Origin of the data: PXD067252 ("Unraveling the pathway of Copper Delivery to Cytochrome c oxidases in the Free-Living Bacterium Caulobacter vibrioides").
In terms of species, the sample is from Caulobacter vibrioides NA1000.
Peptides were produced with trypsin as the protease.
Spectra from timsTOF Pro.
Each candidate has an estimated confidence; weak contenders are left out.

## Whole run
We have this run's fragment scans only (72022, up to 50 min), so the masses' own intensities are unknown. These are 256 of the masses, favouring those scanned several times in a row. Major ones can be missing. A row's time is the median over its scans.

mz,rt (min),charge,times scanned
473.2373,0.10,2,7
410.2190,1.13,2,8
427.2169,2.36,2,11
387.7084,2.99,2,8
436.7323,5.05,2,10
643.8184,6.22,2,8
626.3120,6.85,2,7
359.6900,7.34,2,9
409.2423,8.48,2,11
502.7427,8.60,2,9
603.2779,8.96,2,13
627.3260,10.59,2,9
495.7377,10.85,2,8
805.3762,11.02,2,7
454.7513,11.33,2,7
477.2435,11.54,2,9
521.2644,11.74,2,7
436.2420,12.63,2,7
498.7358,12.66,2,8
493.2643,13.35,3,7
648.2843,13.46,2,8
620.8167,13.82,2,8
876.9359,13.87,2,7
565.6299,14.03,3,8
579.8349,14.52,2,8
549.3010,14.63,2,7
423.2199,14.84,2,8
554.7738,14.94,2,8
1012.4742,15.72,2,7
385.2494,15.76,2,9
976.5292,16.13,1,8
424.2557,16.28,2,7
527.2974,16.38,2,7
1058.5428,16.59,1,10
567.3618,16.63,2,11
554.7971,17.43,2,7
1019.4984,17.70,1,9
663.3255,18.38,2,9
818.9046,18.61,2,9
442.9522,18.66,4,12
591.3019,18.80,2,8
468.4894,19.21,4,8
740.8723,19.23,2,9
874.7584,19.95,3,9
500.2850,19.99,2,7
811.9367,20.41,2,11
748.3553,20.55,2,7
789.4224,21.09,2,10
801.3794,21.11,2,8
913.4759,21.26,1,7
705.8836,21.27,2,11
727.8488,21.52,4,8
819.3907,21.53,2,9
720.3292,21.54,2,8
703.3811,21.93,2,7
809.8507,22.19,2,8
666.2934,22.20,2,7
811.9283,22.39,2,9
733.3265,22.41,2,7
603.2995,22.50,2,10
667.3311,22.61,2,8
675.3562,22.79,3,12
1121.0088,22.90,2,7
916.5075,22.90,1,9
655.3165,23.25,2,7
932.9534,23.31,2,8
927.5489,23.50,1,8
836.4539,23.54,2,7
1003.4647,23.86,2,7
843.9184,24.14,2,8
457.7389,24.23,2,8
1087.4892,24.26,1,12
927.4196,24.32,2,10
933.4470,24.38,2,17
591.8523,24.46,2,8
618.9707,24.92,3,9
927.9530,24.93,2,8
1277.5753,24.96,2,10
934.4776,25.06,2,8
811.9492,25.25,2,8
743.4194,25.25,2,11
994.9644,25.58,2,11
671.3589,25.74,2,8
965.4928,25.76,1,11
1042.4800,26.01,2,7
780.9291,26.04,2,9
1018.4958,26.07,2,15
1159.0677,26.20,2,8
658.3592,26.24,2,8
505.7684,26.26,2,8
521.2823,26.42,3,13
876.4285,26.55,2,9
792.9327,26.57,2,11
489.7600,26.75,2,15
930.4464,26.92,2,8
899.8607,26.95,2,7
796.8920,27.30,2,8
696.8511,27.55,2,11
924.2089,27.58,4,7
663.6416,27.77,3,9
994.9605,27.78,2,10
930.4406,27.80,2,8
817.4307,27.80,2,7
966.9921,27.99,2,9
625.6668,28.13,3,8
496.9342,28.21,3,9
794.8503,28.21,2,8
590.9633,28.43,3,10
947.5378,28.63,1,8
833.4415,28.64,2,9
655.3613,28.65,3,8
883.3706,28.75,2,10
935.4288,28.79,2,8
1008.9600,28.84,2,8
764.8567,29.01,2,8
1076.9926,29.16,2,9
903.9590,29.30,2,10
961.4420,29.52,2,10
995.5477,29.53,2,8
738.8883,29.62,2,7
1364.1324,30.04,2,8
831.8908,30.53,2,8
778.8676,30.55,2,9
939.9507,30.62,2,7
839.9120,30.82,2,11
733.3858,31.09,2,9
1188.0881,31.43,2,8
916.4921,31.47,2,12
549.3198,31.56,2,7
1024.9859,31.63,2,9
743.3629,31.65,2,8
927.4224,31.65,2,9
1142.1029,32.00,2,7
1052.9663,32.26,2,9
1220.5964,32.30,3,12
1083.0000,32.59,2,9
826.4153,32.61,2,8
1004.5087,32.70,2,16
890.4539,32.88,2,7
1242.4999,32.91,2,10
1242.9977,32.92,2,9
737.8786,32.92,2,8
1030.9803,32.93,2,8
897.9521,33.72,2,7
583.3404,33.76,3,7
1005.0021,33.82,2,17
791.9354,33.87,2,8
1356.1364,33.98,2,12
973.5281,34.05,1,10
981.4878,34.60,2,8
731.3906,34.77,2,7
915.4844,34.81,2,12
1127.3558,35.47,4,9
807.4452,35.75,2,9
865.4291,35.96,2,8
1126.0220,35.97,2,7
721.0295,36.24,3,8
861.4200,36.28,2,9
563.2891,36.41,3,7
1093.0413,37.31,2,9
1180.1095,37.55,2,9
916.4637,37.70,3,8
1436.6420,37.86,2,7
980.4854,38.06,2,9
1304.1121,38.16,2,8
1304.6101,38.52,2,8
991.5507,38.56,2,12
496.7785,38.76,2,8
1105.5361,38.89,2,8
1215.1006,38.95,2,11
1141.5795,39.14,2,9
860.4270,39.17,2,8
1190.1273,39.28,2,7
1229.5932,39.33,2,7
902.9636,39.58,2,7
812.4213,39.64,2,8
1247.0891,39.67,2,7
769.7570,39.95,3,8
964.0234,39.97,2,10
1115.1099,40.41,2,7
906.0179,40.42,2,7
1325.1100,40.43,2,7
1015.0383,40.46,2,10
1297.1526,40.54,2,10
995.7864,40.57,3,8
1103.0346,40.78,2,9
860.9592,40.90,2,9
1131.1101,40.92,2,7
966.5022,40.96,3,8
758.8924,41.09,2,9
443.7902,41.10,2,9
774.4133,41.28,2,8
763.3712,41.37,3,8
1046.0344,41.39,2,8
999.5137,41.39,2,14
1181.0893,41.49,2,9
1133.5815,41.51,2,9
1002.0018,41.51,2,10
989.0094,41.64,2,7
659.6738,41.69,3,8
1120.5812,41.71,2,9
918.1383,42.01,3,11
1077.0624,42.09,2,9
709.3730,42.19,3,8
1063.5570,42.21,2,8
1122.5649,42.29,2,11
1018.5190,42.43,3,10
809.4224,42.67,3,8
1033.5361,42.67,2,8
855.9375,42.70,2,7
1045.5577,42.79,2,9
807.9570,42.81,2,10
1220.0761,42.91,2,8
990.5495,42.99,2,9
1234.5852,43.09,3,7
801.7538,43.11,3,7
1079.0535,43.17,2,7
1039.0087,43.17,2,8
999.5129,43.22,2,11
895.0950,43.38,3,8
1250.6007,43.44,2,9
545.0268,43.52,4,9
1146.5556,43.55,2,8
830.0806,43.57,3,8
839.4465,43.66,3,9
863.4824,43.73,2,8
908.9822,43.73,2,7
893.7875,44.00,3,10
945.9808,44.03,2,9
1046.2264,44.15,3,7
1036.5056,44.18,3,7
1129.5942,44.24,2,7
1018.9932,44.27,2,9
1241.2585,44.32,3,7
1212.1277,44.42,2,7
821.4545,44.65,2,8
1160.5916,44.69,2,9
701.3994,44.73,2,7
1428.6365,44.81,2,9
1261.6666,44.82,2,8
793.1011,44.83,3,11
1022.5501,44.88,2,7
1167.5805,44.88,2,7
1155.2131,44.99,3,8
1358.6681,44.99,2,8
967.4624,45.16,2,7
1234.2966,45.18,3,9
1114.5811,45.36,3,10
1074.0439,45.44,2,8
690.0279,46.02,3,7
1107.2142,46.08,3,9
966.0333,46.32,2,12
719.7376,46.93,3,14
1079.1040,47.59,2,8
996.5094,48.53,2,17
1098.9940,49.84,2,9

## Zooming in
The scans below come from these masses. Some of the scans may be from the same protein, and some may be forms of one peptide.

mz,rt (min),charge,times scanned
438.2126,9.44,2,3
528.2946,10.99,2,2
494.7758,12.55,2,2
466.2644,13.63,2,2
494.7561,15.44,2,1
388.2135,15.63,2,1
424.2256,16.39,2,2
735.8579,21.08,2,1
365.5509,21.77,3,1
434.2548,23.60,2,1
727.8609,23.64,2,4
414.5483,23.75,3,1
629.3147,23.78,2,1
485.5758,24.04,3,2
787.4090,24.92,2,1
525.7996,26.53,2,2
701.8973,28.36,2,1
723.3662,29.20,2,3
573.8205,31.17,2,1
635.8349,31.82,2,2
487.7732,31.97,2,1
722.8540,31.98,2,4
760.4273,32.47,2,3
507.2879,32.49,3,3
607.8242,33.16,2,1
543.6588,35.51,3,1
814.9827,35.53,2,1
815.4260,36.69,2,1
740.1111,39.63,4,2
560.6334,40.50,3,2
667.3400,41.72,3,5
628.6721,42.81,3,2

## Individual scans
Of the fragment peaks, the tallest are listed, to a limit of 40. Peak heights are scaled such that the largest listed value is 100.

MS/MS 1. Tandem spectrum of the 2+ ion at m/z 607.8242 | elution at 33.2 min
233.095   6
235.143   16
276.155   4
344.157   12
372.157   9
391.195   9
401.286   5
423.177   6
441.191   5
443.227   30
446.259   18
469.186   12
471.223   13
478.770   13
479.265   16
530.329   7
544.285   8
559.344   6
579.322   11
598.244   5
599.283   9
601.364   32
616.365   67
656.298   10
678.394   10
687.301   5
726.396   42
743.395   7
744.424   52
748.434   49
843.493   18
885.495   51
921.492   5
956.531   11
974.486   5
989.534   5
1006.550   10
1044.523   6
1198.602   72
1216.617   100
Candidate peptides:
1) (pyro)-EPYVQGLGLEK, 75%
2) something else, 25%
Source protein: Glutathione reductase (CCNA_02387, A0A0H3C9N8), if the peptide is right
Identified fragments:
y6+: 616.37
y7+: 744.42
a4+: 443.23
y4+: 446.26
y8+: 843.49
b4+: 471.22
a3+: 344.16
b6+: 656.30
y9+: 1006.55
b3+: 372.16
b5+: 599.28
int(YVQ): 391.20
y5+: 559.34
y9-NH3+: 989.53
b9-H2O+: 921.49
y2+: 276.16

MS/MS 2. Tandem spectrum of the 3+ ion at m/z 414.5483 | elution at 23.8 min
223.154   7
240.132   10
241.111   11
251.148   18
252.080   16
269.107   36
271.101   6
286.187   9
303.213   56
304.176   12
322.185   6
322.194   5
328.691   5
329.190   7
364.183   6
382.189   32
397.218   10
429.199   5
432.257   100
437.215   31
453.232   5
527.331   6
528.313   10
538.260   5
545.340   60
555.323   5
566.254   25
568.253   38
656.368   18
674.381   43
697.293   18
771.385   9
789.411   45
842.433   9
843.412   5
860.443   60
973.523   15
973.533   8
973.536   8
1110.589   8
Candidate peptides:
1) MHLADELEKR, 99%
Source protein: Glutathione reductase (CCNA_02387, A0A0H3C9N8)
Identified fragments:
y3+: 432.26
y4+: 545.34
y7+: 860.44
y2+: 303.21
y6+: 789.41
y5+: 674.38
b5+: 568.25
b2+: 269.11
b3+: 382.19
int(HLAD): 437.22
y5-H2O+: 656.37
int(HL): 251.15
b6+: 697.29
a2+: 241.11
y4-NH3+: 528.31
y6-H2O+: 771.39
y7-H2O+: 842.43
y2-NH3+: 286.19
y8+: 973.53
y9+: 1110.59
int(HL-CO): 223.15
b3-H2O+: 364.18
y4-H2O+: 527.33
int(HLA): 322.19
int(LADE): 429.20
y7-NH3+: 843.41
y5-H2O++: 328.69
b4+: 453.23

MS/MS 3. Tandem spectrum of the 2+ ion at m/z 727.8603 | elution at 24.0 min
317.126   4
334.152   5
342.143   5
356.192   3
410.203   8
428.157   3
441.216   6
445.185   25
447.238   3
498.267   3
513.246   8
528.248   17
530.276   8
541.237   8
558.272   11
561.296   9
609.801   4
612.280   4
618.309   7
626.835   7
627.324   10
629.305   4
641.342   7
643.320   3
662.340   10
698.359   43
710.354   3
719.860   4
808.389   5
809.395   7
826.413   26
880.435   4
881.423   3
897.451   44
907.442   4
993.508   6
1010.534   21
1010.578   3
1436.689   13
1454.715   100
Candidate peptides:
1) MANQLAQGLSHER, 99%
Source protein: Polar localization protein TipN (tipN, A0A0H3C899)
Identified fragments:
parent+: 1454.72
y8+: 897.45
y6+: 698.36
y7+: 826.41
b4+: 445.19
y9+: 1010.53
y4+: 528.25
b5+: 558.27
y12++: 662.34
y10-NH3++: 561.30
b5-NH3+: 541.24
a5+: 530.28
y11-NH3++: 618.31
y5+: 641.34
y7-NH3+: 809.40
y3+: 441.22
y9-NH3+: 993.51
b3+: 317.13
b6-NH3+: 612.28
y8-NH3+: 880.44
b6+: 629.31
int(NQL): 356.19
b4-NH3+: 428.16

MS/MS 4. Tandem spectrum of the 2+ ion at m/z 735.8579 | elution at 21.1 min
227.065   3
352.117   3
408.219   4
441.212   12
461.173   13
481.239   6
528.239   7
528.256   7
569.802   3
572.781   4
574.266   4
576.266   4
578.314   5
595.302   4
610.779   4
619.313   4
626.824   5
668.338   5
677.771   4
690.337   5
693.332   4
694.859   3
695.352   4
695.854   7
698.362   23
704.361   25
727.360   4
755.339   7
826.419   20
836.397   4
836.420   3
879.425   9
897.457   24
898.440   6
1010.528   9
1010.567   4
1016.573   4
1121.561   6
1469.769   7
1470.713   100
Relative to scan 3, the neutral mass is about 16.00 Da heavier. The peaks in common include scan 3's y3+, y4+, y6+, y7+, y8+ and y9+. Moved by the same mass: that scan's b4+ to 461.17, b5+ to 574.27.
Candidate peptides:
1) M(ox)ANQLAQGLSHER, 99%
Source protein: Polar localization protein TipN (tipN, A0A0H3C899)
Identified fragments:
parent+: 1470.71
y8+: 897.46
y6+: 698.36
y7+: 826.42
b4+: 461.17
y3+: 441.21
y9+: 1010.53
y4+: 528.26
b7-H2O+: 755.34
y10-NH3+: 1121.56
y11++: 626.82
b5+: 574.27
parent-NH3++: 727.36
y10++: 569.80

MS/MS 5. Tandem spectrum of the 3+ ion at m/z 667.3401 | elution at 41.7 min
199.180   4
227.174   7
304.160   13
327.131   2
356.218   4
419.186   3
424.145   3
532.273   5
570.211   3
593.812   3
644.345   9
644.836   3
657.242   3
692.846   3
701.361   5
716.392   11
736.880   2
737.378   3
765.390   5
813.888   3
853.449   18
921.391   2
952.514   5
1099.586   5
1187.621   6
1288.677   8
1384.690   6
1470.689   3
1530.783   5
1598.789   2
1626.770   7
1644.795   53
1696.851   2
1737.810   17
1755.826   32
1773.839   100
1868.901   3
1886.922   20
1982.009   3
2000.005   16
Candidate peptides: not identified

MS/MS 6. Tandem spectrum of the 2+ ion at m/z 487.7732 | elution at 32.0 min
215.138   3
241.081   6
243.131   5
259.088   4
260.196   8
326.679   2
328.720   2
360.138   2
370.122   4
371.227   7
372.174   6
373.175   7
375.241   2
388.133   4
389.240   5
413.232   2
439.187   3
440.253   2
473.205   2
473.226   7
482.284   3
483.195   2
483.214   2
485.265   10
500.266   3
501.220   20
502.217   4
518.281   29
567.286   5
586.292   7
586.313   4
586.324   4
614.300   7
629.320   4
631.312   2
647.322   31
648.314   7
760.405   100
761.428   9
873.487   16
Candidate peptides:
1) TLLEEELK, 99%
Source protein: Polar localization protein TipN (tipN, A0A0H3C899)
Identified fragments:
y6+: 760.41
y5+: 647.32
y4+: 518.28
int(LEEE): 501.22
y7+: 873.49
y2+: 260.20
y3-H2O+: 371.23
int(LEE): 372.17
y3+: 389.24
int(LE): 243.13
b5+: 586.31
int(EEE): 388.13
int(EEE-H2O): 370.12
y5-H2O+: 629.32
b2+: 215.14
y4-H2O+: 500.27

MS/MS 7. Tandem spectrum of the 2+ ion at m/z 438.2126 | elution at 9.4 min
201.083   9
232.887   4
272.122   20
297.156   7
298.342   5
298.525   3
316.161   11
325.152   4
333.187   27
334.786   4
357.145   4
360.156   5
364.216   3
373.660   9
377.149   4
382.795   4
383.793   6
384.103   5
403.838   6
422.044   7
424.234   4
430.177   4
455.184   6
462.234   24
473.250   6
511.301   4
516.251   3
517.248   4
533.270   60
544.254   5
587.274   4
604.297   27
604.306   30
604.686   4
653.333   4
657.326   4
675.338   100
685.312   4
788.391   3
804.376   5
Candidate peptides:
1) AEAAAESAR, 99%
Source protein: Polar localization protein TipN (tipN, A0A0H3C899)
Identified fragments:
y7+: 675.34
y5+: 533.27
y6+: 604.31
y3+: 333.19
y4+: 462.23
b3+: 272.12
y3-NH3+: 316.16
b2+: 201.08
y8+: 804.38
b4-H2O+: 325.15
y6-NH3+: 587.27
y7-H2O+: 657.33
y5-NH3+: 516.25

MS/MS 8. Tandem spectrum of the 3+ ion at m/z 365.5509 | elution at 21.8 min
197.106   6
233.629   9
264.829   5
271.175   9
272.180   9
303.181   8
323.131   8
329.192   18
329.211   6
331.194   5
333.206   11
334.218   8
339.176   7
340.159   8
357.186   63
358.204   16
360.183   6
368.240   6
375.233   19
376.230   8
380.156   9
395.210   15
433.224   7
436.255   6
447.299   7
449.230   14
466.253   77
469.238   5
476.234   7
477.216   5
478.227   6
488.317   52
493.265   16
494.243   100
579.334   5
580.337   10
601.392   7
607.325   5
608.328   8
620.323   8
Candidate peptides:
1) AREHIISLR, 99%
Source protein: Polar localization protein TipN (tipN, A0A0H3C899)
Identified fragments:
b4+: 494.24
b3+: 357.19
y4+: 488.32
y3+: 375.23
a3+: 329.19
y3-NH3+: 358.20
y2-NH3+: 271.18
b3-NH3+: 340.16
b4-H2O+: 476.23
b3-H2O+: 339.18
b4-NH3+: 477.22
b5+: 607.33
a5+: 579.33

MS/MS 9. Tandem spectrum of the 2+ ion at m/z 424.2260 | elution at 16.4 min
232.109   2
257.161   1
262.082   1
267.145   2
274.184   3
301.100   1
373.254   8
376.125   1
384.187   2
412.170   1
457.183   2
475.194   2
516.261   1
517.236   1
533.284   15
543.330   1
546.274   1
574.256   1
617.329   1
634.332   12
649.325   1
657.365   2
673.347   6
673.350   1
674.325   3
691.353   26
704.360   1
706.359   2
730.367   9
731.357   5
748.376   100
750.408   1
Candidate peptides:
1) VGGTC(cam)VVR, 99%
Source protein: Glutathione reductase (CCNA_02387, A0A0H3C9N8)
Identified fragments:
y7+: 748.38
y6+: 691.35
y4+: 533.28
y5+: 634.33
y7-H2O+: 730.37
y3+: 373.25
y6-H2O+: 673.35
y7-NH3+: 731.36
y6-NH3+: 674.33
y2+: 274.18
b5+: 475.19
y4++: 267.15
b5-H2O+: 457.18
int(GGTC(cam)): 376.13
y4-NH3+: 516.26
y2-NH3+: 257.16
int(TC(cam)): 262.08
b6+: 574.26

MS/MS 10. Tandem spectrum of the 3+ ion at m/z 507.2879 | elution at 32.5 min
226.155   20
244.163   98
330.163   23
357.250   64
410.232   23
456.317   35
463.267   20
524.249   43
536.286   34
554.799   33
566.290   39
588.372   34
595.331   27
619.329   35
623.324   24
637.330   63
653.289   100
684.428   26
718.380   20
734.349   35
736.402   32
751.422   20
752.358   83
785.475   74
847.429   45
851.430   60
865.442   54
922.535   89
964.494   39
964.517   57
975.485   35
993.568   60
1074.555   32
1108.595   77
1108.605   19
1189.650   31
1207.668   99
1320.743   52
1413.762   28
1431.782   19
Candidate peptides:
1) AQIVDAHTVEVLPK, 99%
Source protein: Glutathione reductase (CCNA_02387, A0A0H3C9N8)
Identified fragments:
y11+: 1207.67
y2+: 244.16
y8+: 922.54
y10+: 1108.60
y7+: 785.48
y3+: 357.25
y9+: 993.57
y12+: 1320.74
y4+: 456.32
y10++: 554.80
y11-H2O+: 1189.65
y11-H2O++: 595.33
y6+: 684.43
int(TVE): 330.16
y2-H2O+: 226.16
y13-NH3+: 1431.78

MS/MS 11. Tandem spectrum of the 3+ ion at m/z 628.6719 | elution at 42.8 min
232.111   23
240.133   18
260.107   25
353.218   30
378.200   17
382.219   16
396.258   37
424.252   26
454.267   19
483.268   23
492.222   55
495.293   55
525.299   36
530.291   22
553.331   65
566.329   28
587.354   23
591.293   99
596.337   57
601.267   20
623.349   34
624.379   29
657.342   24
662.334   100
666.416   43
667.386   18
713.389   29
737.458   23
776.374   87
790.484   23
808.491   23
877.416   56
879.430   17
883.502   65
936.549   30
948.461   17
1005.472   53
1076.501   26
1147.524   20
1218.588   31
Candidate peptides:
1) LVTPAALAAAGATNAVDAMR, 99%
Source protein: Polar localization protein TipN (tipN, A0A0H3C899)
Identified fragments:
y6+: 662.33
y5+: 591.29
y7+: 776.37
b6+: 553.33
y8+: 877.42
int(PAALAA): 495.29
y4+: 492.22
y10+: 1005.47
b7+: 666.42
y13+: 1218.59
int(PAAL): 353.22
b11+: 936.55
y11+: 1076.50
int(PAALA): 424.25
y14-H2O++: 657.34
b8+: 737.46
b9-H2O+: 790.48
b9+: 808.49
int(PAA): 240.13
y9+: 948.46

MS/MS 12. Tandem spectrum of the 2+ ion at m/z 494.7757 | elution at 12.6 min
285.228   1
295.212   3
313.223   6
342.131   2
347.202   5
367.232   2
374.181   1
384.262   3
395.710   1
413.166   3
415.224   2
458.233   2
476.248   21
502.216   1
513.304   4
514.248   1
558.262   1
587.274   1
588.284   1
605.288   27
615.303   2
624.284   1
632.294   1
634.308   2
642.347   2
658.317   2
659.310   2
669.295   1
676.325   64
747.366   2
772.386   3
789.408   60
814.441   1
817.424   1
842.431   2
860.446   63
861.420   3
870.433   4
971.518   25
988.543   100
Candidate peptides:
1) KALAEETAR, 99%
Source protein: Polar localization protein TipN (tipN, A0A0H3C899)
Identified fragments:
parent+: 988.54
y6+: 676.33
y8+: 860.45
y7+: 789.41
y5+: 605.29
y4+: 476.25
b3+: 313.22
y3+: 347.20
b5+: 513.30
y7-NH3+: 772.39
b3-H2O+: 295.21
b4+: 384.26
y6-H2O+: 658.32
y8-H2O+: 842.43
b6+: 642.35
b4-NH3+: 367.23
y4-H2O+: 458.23
y5-H2O+: 587.27
a3+: 285.23

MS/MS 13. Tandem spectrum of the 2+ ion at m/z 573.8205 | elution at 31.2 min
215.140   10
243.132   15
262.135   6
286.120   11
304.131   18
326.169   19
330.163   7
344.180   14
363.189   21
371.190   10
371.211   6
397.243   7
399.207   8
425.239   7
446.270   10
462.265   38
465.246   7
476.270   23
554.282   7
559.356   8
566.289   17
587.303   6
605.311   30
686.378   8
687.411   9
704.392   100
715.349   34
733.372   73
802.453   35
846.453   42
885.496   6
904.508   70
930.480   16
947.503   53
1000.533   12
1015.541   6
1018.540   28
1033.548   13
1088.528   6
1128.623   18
Candidate peptides:
1) LETVEIVTSR, 99%
Source protein: DUF192 domain-containing protein (CCNA_01452, A0A0H3C7Z0)
Identified fragments:
y6+: 704.39
y8+: 904.51
y4+: 462.27
b3-H2O+: 326.17
b2+: 243.13
b3+: 344.18
y9+: 1033.55
a2+: 215.14
y6-H2O+: 686.38
b5-H2O+: 554.28
b4-H2O+: 425.24
int(ETV): 330.16
y9-H2O+: 1015.54
b8+: 885.50

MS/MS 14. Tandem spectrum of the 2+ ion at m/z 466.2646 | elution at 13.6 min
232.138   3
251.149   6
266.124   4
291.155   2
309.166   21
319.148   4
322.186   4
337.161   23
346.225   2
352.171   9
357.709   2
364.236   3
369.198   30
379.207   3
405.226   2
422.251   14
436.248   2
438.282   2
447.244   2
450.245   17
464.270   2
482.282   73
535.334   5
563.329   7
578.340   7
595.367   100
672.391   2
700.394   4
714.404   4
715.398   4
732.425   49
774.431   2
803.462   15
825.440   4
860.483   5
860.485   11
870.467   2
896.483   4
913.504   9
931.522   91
Candidate peptides:
1) AGAHLLHGR, 99%
Source protein: Glutathione reductase (CCNA_02387, A0A0H3C9N8)
Identified fragments:
y5+: 595.37
parent+: 931.52
y4+: 482.28
y6+: 732.43
y3+: 369.20
b4+: 337.16
a4+: 309.17
b5+: 450.25
y7+: 803.46
a5+: 422.25
y8+: 860.49
y3-NH3+: 352.17
y5-NH3+: 578.34
b6+: 563.33
int(HL): 251.15
a6+: 535.33
y6-NH3+: 715.40
int(GAH): 266.12
b7+: 700.39
int(AHL): 322.19
b4-H2O+: 319.15
y2+: 232.14
int(HLL): 364.24
b8++: 379.21
a7+: 672.39
y4-H2O+: 464.27

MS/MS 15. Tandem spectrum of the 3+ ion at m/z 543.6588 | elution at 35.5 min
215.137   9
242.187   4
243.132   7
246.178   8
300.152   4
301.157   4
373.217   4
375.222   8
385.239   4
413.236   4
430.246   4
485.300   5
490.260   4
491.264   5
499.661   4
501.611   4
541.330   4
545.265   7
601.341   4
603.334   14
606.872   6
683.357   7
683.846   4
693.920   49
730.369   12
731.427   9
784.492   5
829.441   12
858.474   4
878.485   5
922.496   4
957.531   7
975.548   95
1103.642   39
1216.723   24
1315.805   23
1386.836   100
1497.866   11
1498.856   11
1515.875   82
Candidate peptides:
1) IEAVIKPFKLDEVK, 99%
Source protein: Nitrogen regulatory protein P-II (glnB, A0A0H3C8U4)
Identified fragments:
y12+: 1386.84
y8+: 975.55
y13+: 1515.88
y12++: 693.92
y9+: 1103.64
y10+: 1216.72
y11+: 1315.81
y5+: 603.33
y13-NH3+: 1498.86
y13-H2O+: 1497.87
y6+: 731.43
a2+: 215.14
y2+: 246.18
y3+: 375.22
b2+: 243.13
y8-H2O+: 957.53
y7+: 878.49
b4+: 413.24
int(IK): 242.19
int(EAV): 300.15

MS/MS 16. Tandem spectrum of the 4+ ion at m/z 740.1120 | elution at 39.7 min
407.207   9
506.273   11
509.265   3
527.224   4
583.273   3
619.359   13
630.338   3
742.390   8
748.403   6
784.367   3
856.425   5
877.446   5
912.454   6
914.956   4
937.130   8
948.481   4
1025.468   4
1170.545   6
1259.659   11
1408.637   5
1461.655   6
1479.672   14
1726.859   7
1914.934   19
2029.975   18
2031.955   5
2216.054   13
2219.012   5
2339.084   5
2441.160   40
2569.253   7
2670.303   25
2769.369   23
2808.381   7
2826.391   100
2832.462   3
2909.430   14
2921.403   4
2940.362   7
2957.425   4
Candidate peptides:
1) MGVTKPQWDSTC(cam)AVHPTLAEELVTMR, 99%
Source protein: Glutathione reductase (CCNA_02387, A0A0H3C9N8)
Identified fragments:
y25+: 2826.39
y21+: 2441.16
y23+: 2670.30
y24+: 2769.37
y17+: 1914.93
y18+: 2029.98
y5+: 619.36
y19+: 2216.05
y11+: 1259.66
y4+: 506.27
y3+: 407.21
b7+: 742.39
y22+: 2569.25
y25-H2O+: 2808.38
y15+: 1726.86
y6+: 748.40
b21+: 2339.08
y7+: 877.45
int(PQWD): 527.22
y8+: 948.48
parent+: 2957.43
y11++: 630.34

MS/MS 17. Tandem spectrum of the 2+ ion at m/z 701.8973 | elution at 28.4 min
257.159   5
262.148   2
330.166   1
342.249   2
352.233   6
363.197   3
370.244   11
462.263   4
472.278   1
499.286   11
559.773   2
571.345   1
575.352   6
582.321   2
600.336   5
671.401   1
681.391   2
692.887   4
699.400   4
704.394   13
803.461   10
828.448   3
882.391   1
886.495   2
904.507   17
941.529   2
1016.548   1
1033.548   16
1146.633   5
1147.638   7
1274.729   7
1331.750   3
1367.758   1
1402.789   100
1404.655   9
Relative to scan 13, this peptide measures about 256.15 Da heavier. The peaks in common include that scan's y4+, y6+, y8+ and y9+. Shifted by that mass: that scan's b2+ to 499.29 (b5+ here), b3+ to 600.34 (b6+ here).
Candidate peptides:
1) AGKLETVEIVTSR, 99%
Source protein: DUF192 domain-containing protein (CCNA_01452, A0A0H3C7Z0)
Identified fragments:
parent+: 1402.79
y8+: 904.51
y9+: 1033.55
y6+: 704.39
b4+: 370.24
b5+: 499.29
y7+: 803.46
y11+: 1274.73
b4-H2O+: 352.23
y5+: 575.35
b6+: 600.34
y10+: 1146.63
b3+: 257.16
b7+: 699.40
y4+: 462.26
parent-H2O++: 692.89
y12+: 1331.75
y3+: 363.20
b8+: 828.45
b7-H2O+: 681.39
y2+: 262.15
b6-H2O+: 582.32
y8-H2O+: 886.50
a4+: 342.25
b9+: 941.53
int(KLET): 472.28
int(ETV): 330.17

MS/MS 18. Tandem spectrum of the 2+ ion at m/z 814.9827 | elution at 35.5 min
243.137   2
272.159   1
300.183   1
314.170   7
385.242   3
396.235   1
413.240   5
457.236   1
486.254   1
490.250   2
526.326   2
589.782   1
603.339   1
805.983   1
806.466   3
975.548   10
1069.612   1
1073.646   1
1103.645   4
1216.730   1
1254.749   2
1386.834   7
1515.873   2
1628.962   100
The same neutral mass as scan 15, in a different charge state and at about the same time. Recurring here: that scan's b2+, b4+, y5+, y8+, y9+, y10+, y12+ and y13+.
Candidate peptides:
1) IEAVIKPFKLDEVK, 99%
Source protein: Nitrogen regulatory protein P-II (glnB, A0A0H3C8U4)
Identified fragments:
parent+: 1628.96
y8+: 975.55
y12+: 1386.83
b3+: 314.17
b4+: 413.24
y9+: 1103.65
parent-NH3++: 806.47
a4+: 385.24
y4+: 490.25
b5+: 526.33
y13+: 1515.87
b2+: 243.14
b11+: 1254.75
y10+: 1216.73
int(KLDE): 486.25
parent-H2O++: 805.98
y5+: 603.34

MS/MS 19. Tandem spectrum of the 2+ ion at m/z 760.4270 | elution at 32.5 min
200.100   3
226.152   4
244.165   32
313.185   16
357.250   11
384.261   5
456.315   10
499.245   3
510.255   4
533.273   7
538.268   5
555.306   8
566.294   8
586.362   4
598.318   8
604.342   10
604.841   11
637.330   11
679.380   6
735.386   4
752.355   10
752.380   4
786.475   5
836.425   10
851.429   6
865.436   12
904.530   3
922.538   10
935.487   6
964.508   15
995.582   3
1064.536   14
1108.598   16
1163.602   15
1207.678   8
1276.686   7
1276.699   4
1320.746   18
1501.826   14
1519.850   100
The same neutral mass as scan 10, at another charge and at about the same time. Shared peaks include scan 10's y2+, y3+, y4+, y8+, y10+, y11+ and y12+.
Candidate peptides:
1) AQIVDAHTVEVLPK, 99%
Source protein: Glutathione reductase (CCNA_02387, A0A0H3C9N8)
Identified fragments:
parent+: 1519.85
y2+: 244.17
y12+: 1320.75
y10+: 1108.60
b3+: 313.19
b11+: 1163.60
b10+: 1064.54
y3+: 357.25
y11++ iso1: 604.84
y11++: 604.34
y8+: 922.54
b8+: 836.43
y4+: 456.32
y11+: 1207.68
b6+: 598.32
b12+: 1276.69
b9+: 935.49
b5-NH3+: 510.26
b7+: 735.39
y2-H2O+: 226.15
b2+: 200.10
y8-H2O+: 904.53

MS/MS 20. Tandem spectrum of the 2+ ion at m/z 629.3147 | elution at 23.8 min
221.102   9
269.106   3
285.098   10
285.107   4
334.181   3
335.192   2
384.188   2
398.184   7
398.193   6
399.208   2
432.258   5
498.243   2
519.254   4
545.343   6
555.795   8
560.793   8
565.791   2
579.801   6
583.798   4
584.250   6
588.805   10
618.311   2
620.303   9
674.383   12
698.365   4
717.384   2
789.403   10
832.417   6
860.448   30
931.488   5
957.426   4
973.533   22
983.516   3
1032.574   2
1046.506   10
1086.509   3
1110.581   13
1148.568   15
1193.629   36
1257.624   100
Compared with scan 2, the neutral mass is about 15.99 Da heavier. Recurring here: that scan's y3+, y4+, y5+, y6+, y7+, y8+ and y9+. Shifted by that mass: scan 2's b2+ to 285.10, b3+ to 398.18, b5+ to 584.25.
Candidate peptides:
1) M(ox)HLADELEKR, 99%
Source protein: Glutathione reductase (CCNA_02387, A0A0H3C9N8)
Identified fragments:
parent+: 1257.62
y7+: 860.45
y8+: 973.53
y9+: 1110.58
y5+: 674.38
b2+: 285.10
y6+: 789.40
b2-CH4SO+: 221.10
parent-H2O++: 620.30
y9++: 555.80
b3+: 398.18
b5+: 584.25
y4+: 545.34
y3+: 432.26

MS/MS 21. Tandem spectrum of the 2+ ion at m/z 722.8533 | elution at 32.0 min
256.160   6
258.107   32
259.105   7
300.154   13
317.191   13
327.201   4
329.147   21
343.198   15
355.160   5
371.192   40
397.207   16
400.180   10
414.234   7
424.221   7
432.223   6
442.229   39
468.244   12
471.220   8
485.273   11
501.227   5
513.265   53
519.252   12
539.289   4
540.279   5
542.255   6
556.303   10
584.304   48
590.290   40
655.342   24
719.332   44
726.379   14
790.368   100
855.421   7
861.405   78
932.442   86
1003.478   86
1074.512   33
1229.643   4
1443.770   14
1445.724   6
Candidate peptides:
1) AADLAAAAAEASDAAR, 99%
Source protein: Polar localization protein TipN (tipN, A0A0H3C899)
Identified fragments:
y8+: 790.37
y10+: 932.44
y11+: 1003.48
y9+: 861.41
b6+: 513.27
b7+: 584.30
y7+: 719.33
y6+: 590.29
b4+: 371.19
b5+: 442.23
y12+: 1074.51
b3+: 258.11
b8+: 655.34
a4+: 343.20
b9+: 726.38
int(ADL): 300.15
y3+: 317.19
y5+: 519.25
a6+: 485.27
b10+: 855.42
a5+: 414.23
b5-H2O+: 424.22
y4+: 432.22
int(LAAA): 327.20

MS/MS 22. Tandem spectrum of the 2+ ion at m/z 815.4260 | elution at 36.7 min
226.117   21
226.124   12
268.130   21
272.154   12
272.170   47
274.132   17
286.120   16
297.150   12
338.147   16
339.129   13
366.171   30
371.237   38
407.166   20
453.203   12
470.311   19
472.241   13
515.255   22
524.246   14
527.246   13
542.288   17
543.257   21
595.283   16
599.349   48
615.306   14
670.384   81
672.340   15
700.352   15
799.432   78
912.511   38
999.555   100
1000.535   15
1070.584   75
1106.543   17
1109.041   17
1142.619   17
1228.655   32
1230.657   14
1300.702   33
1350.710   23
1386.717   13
Candidate peptides:
1) GSVSASAASLEAEVVPR, 99%
Source protein: Polar localization protein TipN (tipN, A0A0H3C899)
Identified fragments:
y9+: 999.56
y6+: 670.38
y7+: 799.43
y10+: 1070.58
y5+: 599.35
y2+: 272.17
y8+: 912.51
y3+: 371.24
y12+: 1228.66
b3-H2O+: 226.12
y4+: 470.31
y14+: 1386.72

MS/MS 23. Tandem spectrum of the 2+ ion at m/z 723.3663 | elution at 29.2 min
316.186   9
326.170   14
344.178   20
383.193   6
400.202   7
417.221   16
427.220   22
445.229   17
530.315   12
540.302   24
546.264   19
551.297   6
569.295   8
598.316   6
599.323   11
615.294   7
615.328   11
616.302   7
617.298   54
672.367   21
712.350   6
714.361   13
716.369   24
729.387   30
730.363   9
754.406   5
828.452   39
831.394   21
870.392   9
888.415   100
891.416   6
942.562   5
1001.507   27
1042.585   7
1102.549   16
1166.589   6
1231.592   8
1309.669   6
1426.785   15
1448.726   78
Candidate peptides:
1) TLETIGDVAENQR, 99%
Source protein: Polar localization protein TipN (tipN, A0A0H3C899)
Identified fragments:
y8+: 888.42
y5+: 617.30
y9+: 1001.51
y6+: 716.37
b5-H2O+: 540.30
b4-H2O+: 427.22
y7+: 831.39
b3+: 344.18
y4+: 546.26
b4+: 445.23
y10+: 1102.55
y3+: 417.22
b3-H2O+: 326.17
parent-H2O++: 714.36
b6+: 615.33
b7+: 730.36
a3+: 316.19
y11+: 1231.59
y11++: 616.30
b7-H2O+: 712.35
Further peaks fit a co-eluting peptide: TATGATIVGPAEVTR (2+), giving y6+ 672.37, y7+ 729.39, y8+ 828.45, y10+ 1042.59

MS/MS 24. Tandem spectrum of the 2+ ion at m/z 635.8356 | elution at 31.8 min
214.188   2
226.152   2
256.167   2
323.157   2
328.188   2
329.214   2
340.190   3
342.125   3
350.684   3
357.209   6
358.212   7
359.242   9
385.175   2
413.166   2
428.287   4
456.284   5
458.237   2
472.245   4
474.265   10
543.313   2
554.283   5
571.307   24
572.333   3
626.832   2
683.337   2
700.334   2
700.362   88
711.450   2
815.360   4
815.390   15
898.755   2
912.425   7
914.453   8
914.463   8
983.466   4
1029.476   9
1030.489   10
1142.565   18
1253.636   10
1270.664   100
Candidate peptides:
1) KLDVDPEDALR, 99%
Source protein: Nucleoside triphosphate pyrophosphohydrolase (CCNA_01821, A0A0H3C8A3)
Identified fragments:
parent+: 1270.66
y6+: 700.36
b5+: 571.31
y10+: 1142.57
y7+: 815.39
y4+: 474.27
y3+: 359.24
y9+: 1029.48
y8+: 914.45
b8+: 912.43
b3+: 357.21
b5-NH3+: 554.28
b4+: 456.28
a4+: 428.29
b9+: 983.47
b3-NH3+: 340.19
y6++: 350.68
int(PEDA): 413.17
a3+: 329.21
y6-NH3+: 683.34
int(LDV): 328.19
a5+: 543.31
a2+: 214.19
parent-H2O++: 626.83

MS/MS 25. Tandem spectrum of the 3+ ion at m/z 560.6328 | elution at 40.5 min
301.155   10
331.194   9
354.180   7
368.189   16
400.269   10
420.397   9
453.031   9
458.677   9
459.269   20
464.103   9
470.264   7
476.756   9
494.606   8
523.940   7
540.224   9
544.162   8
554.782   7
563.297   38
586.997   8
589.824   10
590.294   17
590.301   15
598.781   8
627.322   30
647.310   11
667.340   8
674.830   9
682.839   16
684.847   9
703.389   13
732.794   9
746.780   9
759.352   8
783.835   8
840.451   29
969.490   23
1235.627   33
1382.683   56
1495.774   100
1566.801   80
Candidate peptides:
1) IAIEQGVEHLMNAVR, 99%
Source protein: Polar localization protein TipN (tipN, A0A0H3C899)
Identified fragments:
y13+: 1495.77
y14+: 1566.80
y12+: 1382.68
y10++: 563.30
y11-H2O+: 1235.63
y11++: 627.32
b8+: 840.45
y8+: 969.49
y4+: 459.27
y12-H2O++: 682.84
y5+: 590.30
y6+: 703.39
y10-NH3++: 554.78

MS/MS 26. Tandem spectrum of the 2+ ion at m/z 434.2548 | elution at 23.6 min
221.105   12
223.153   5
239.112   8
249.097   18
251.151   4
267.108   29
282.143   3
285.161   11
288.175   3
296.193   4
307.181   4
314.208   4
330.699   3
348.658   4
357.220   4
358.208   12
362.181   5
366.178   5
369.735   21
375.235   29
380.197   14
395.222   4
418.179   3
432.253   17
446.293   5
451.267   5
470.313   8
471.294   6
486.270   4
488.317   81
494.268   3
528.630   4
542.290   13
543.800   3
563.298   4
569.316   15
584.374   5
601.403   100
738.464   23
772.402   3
Compared with scan 8, the neutral mass is about 227.14 Da lighter. Recurring here: that scan's y3+ and y4+. Moved by the same mass: scan 8's b4+ to 267.11 (b2+ here), b5+ to 380.20 (b3+ here).
Candidate peptides:
1) EHIISLR, 99%
Source protein: Polar localization protein TipN (tipN, A0A0H3C899)
Identified fragments:
y5+: 601.40
y4+: 488.32
y3+: 375.24
b2+: 267.11
y6+: 738.46
y6++: 369.74
b2-H2O+: 249.10
b3+: 380.20
y3-NH3+: 358.21
y4-H2O+: 470.31
a2+: 239.11
y4-NH3+: 471.29
y5-NH3+: 584.37
b3-H2O+: 362.18
int(HIIS): 451.27
int(IIS): 314.21
int(HI): 251.15
y3-H2O+: 357.22

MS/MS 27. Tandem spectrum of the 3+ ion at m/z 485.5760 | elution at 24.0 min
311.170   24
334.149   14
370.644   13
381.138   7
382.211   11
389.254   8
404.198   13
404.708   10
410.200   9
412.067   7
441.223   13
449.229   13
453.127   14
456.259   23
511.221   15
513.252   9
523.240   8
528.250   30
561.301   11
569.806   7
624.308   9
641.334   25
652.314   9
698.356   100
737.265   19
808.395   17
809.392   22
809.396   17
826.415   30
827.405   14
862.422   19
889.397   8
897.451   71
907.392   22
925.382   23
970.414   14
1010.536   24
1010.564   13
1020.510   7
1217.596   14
The same neutral mass as scan 3, in a different charge state and at about the same time. Shared peaks include scan 3's y3+, y4+, y5+, y6+, y7+, y8+ and y9+.
Candidate peptides:
1) MANQLAQGLSHER, 99%
Source protein: Polar localization protein TipN (tipN, A0A0H3C899)
Identified fragments:
y6+: 698.36
y8+: 897.45
y7+: 826.42
y4+: 528.25
y5+: 641.33
y9+: 1010.54
y7-NH3+: 809.39
y4-NH3+: 511.22
y8++: 449.23
y3+: 441.22
y7-H2O++: 404.71
y5-NH3+: 624.31
y10++: 569.81

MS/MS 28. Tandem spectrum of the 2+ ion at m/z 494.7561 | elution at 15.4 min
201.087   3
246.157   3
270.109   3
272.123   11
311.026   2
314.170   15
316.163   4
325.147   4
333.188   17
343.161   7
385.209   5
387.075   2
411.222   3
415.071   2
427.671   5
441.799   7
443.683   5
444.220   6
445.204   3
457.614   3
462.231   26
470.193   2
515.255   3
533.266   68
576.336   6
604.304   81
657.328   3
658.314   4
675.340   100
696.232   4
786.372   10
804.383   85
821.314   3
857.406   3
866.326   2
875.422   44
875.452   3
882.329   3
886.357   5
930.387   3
Against scan 7, the neutral mass is about 113.09 Da heavier. Recurring here: scan 7's y3+, y4+, y5+, y6+, y7+ and y8+. Moved by the same mass: that scan's b2+ to 314.17 (b3+ here), b3+ to 385.21 (b4+ here).
Candidate peptides:
1) LAEAAAESAR, 99%
Source protein: Polar localization protein TipN (tipN, A0A0H3C899)
Identified fragments:
y7+: 675.34
y8+: 804.38
y6+: 604.30
y5+: 533.27
y9+: 875.42
y4+: 462.23
y3+: 333.19
b3+: 314.17
int(AEA): 272.12
y8-H2O+: 786.37
int(AEAA): 343.16
y4-H2O+: 444.22
b4+: 385.21
y7-NH3+: 658.31
y3-NH3+: 316.16
y5-H2O+: 515.26
y7-H2O+: 657.33
y4-NH3+: 445.20
y2+: 246.16
y9-H2O+: 857.41
int(AE): 201.09

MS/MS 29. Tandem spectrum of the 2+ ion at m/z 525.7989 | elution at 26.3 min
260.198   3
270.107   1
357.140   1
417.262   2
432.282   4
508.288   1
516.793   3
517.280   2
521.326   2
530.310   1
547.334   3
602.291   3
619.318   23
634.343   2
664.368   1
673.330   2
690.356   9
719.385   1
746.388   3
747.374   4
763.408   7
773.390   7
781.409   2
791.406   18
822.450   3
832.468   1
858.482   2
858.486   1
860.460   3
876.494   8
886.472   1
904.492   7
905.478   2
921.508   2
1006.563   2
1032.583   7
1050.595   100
Candidate peptides:
1) RLFSDATLK, 99%
Source protein: Polar localization protein TipN (tipN, A0A0H3C899)
Identified fragments:
parent+: 1050.60
b5+: 619.32
b7+: 791.41
b6+: 690.36
y8-H2O+: 876.49
b8+: 904.49
b7-H2O+: 773.39
y7-H2O+: 763.41
y4+: 432.28
parent-H2O++: 516.79
y2+: 260.20
b5-NH3+: 602.29
y7+: 781.41
b3+: 417.26
y6+: 634.34
b6-NH3+: 673.33
b8-H2O+: 886.47

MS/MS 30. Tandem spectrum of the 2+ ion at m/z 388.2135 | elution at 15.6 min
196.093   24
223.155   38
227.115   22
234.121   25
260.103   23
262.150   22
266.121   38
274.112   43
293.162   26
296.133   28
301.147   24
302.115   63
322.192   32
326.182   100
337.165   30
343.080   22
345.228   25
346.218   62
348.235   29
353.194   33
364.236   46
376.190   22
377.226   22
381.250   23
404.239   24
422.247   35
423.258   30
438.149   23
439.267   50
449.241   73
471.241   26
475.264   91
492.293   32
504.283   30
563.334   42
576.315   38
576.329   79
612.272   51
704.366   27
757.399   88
Against scan 14, this peptide measures about 156.10 Da lighter. Recurring here: that scan's b4+ and b6+. Shifted by that mass: that scan's y4+ to 326.18 (y3+ here), y5+ to 439.27 (y4+ here), y6+ to 576.33 (y5+ here).
Candidate peptides:
1) AGAHLLHG, 95%
Source protein: Glutathione reductase (CCNA_02387, A0A0H3C9N8)
Identified fragments:
y3+: 326.18
y5+: 576.33
y4+: 439.27
b6+: 563.33
b4+: 337.17

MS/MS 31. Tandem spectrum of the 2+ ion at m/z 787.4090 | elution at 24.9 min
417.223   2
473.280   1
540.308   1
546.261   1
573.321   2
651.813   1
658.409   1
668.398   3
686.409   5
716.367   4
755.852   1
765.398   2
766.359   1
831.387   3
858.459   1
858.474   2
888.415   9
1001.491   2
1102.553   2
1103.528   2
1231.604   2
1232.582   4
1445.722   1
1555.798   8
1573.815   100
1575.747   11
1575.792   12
Compared with scan 23, this peptide measures about 128.09 Da heavier. The peaks in common include that scan's y3+, y4+, y6+, y7+, y8+, y9+, y10+ and y11+. Moved by the same mass: that scan's b4+ to 573.32 (b5+ here), b7+ to 858.46 (b8+ here).
Candidate peptides:
1) KTLETIGDVAENQR, 99%
Source protein: Polar localization protein TipN (tipN, A0A0H3C899)
Identified fragments:
parent+: 1573.82
y8+: 888.42
b6+: 686.41
y6+: 716.37
b6-H2O+: 668.40
y7+: 831.39
y3+: 417.22
y10+: 1102.55
b5+: 573.32
y11+: 1231.60
y9+: 1001.49
y13+: 1445.72
b8+: 858.46
y4+: 546.26
a6+: 658.41

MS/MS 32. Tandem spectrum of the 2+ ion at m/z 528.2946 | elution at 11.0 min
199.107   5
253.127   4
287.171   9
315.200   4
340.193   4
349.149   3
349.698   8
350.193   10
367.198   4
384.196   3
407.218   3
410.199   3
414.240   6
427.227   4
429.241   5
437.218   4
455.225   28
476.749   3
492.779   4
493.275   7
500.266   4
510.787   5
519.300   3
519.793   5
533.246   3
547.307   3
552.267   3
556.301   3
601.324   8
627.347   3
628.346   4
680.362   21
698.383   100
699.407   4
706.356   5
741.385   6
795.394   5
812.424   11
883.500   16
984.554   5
Candidate peptides:
1) ATGKPTANAPK, 99%
Source protein: TolA protein (tolA, A0A0H3CD06)
Identified fragments:
y7+: 698.38
int(PTANA): 455.23
y7-H2O+: 680.36
y9+: 883.50
b9+: 812.42
int(TGK): 287.17
y6+: 601.32
y7++: 349.70
b8+: 741.39
y10+: 984.55
y4+: 429.24
parent-NH3++: 519.79
b9-NH3+: 795.39
int(PT): 199.11
y10++: 492.78
b4-H2O+: 340.19
y3+: 315.20
parent-H2O++: 519.30
b7+: 627.35
b6+: 556.30

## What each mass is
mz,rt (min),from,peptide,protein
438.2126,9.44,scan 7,AEAAAESAR,tipN
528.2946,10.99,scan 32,ATGKPTANAPK,tolA
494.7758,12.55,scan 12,KALAEETAR,tipN
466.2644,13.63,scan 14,AGAHLLHGR,Glutathione reductase (A0A0H3C9N8)
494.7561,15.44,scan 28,LAEAAAESAR,tipN
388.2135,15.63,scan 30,AGAHLLHG,Glutathione reductase (A0A0H3C9N8)
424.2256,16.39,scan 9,VGGTC(cam)VVR,Glutathione reductase (A0A0H3C9N8)
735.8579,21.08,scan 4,M(ox)ANQLAQGLSHER,tipN
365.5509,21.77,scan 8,AREHIISLR,tipN
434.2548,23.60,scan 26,EHIISLR,tipN
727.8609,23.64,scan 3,MANQLAQGLSHER,tipN
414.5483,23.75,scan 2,MHLADELEKR,Glutathione reductase (A0A0H3C9N8)
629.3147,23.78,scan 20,M(ox)HLADELEKR,Glutathione reductase (A0A0H3C9N8)
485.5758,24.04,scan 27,MANQLAQGLSHER,tipN
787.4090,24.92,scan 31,KTLETIGDVAENQR,tipN
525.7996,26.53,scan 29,RLFSDATLK,tipN
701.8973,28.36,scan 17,AGKLETVEIVTSR,DUF192 domain-containing protein (A0A0H3C7Z0)
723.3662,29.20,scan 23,TLETIGDVAENQR,tipN
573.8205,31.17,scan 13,LETVEIVTSR,DUF192 domain-containing protein (A0A0H3C7Z0)
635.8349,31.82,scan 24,KLDVDPEDALR,Nucleoside triphosphate pyrophosphohydrolase (A0A0H3C8A3)
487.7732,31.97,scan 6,TLLEEELK,tipN
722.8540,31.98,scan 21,AADLAAAAAEASDAAR,tipN
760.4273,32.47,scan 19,AQIVDAHTVEVLPK,Glutathione reductase (A0A0H3C9N8)
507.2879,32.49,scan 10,AQIVDAHTVEVLPK,Glutathione reductase (A0A0H3C9N8)
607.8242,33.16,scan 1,(pyro)-EPYVQGLGLEK (uncertain),"Glutathione reductase (A0A0H3C9N8), if the peptide is right"
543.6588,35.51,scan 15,IEAVIKPFKLDEVK,glnB
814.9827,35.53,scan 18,IEAVIKPFKLDEVK,glnB
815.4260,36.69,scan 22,GSVSASAASLEAEVVPR,tipN
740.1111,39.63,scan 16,MGVTKPQWDSTC(cam)AVHPTLAEELVTMR,Glutathione reductase (A0A0H3C9N8)
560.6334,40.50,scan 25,IAIEQGVEHLMNAVR,tipN
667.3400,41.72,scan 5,unknown,-
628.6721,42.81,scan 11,LVTPAALAAAGATNAVDAMR,tipN

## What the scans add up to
- Scans 2, 9, 10, 14, 16, 19, 20 and 30: 6 peptides of Glutathione reductase (CCNA_02387, A0A0H3C9N8). These scans cover residues 39-46, 106-128, 219-228 and 429-454 of its 466 residues. Scan 1 may belong here too.
- Scans 3, 4, 6, 7, 8, 11, 12, 21, 22, 23, 25, 26, 27, 28, 29 and 31: 14 peptides of Polar localization protein TipN (tipN, A0A0H3C899). These scans cover residues 124-140, 224-243, 256-296, 346-361, 480-501, 617-631 and 824-832 of its 882 residues.
- Scans 13 and 17: 2 peptides of DUF192 domain-containing protein (CCNA_01452, A0A0H3C7Z0). These scans cover residues 58-70 of its 184 residues.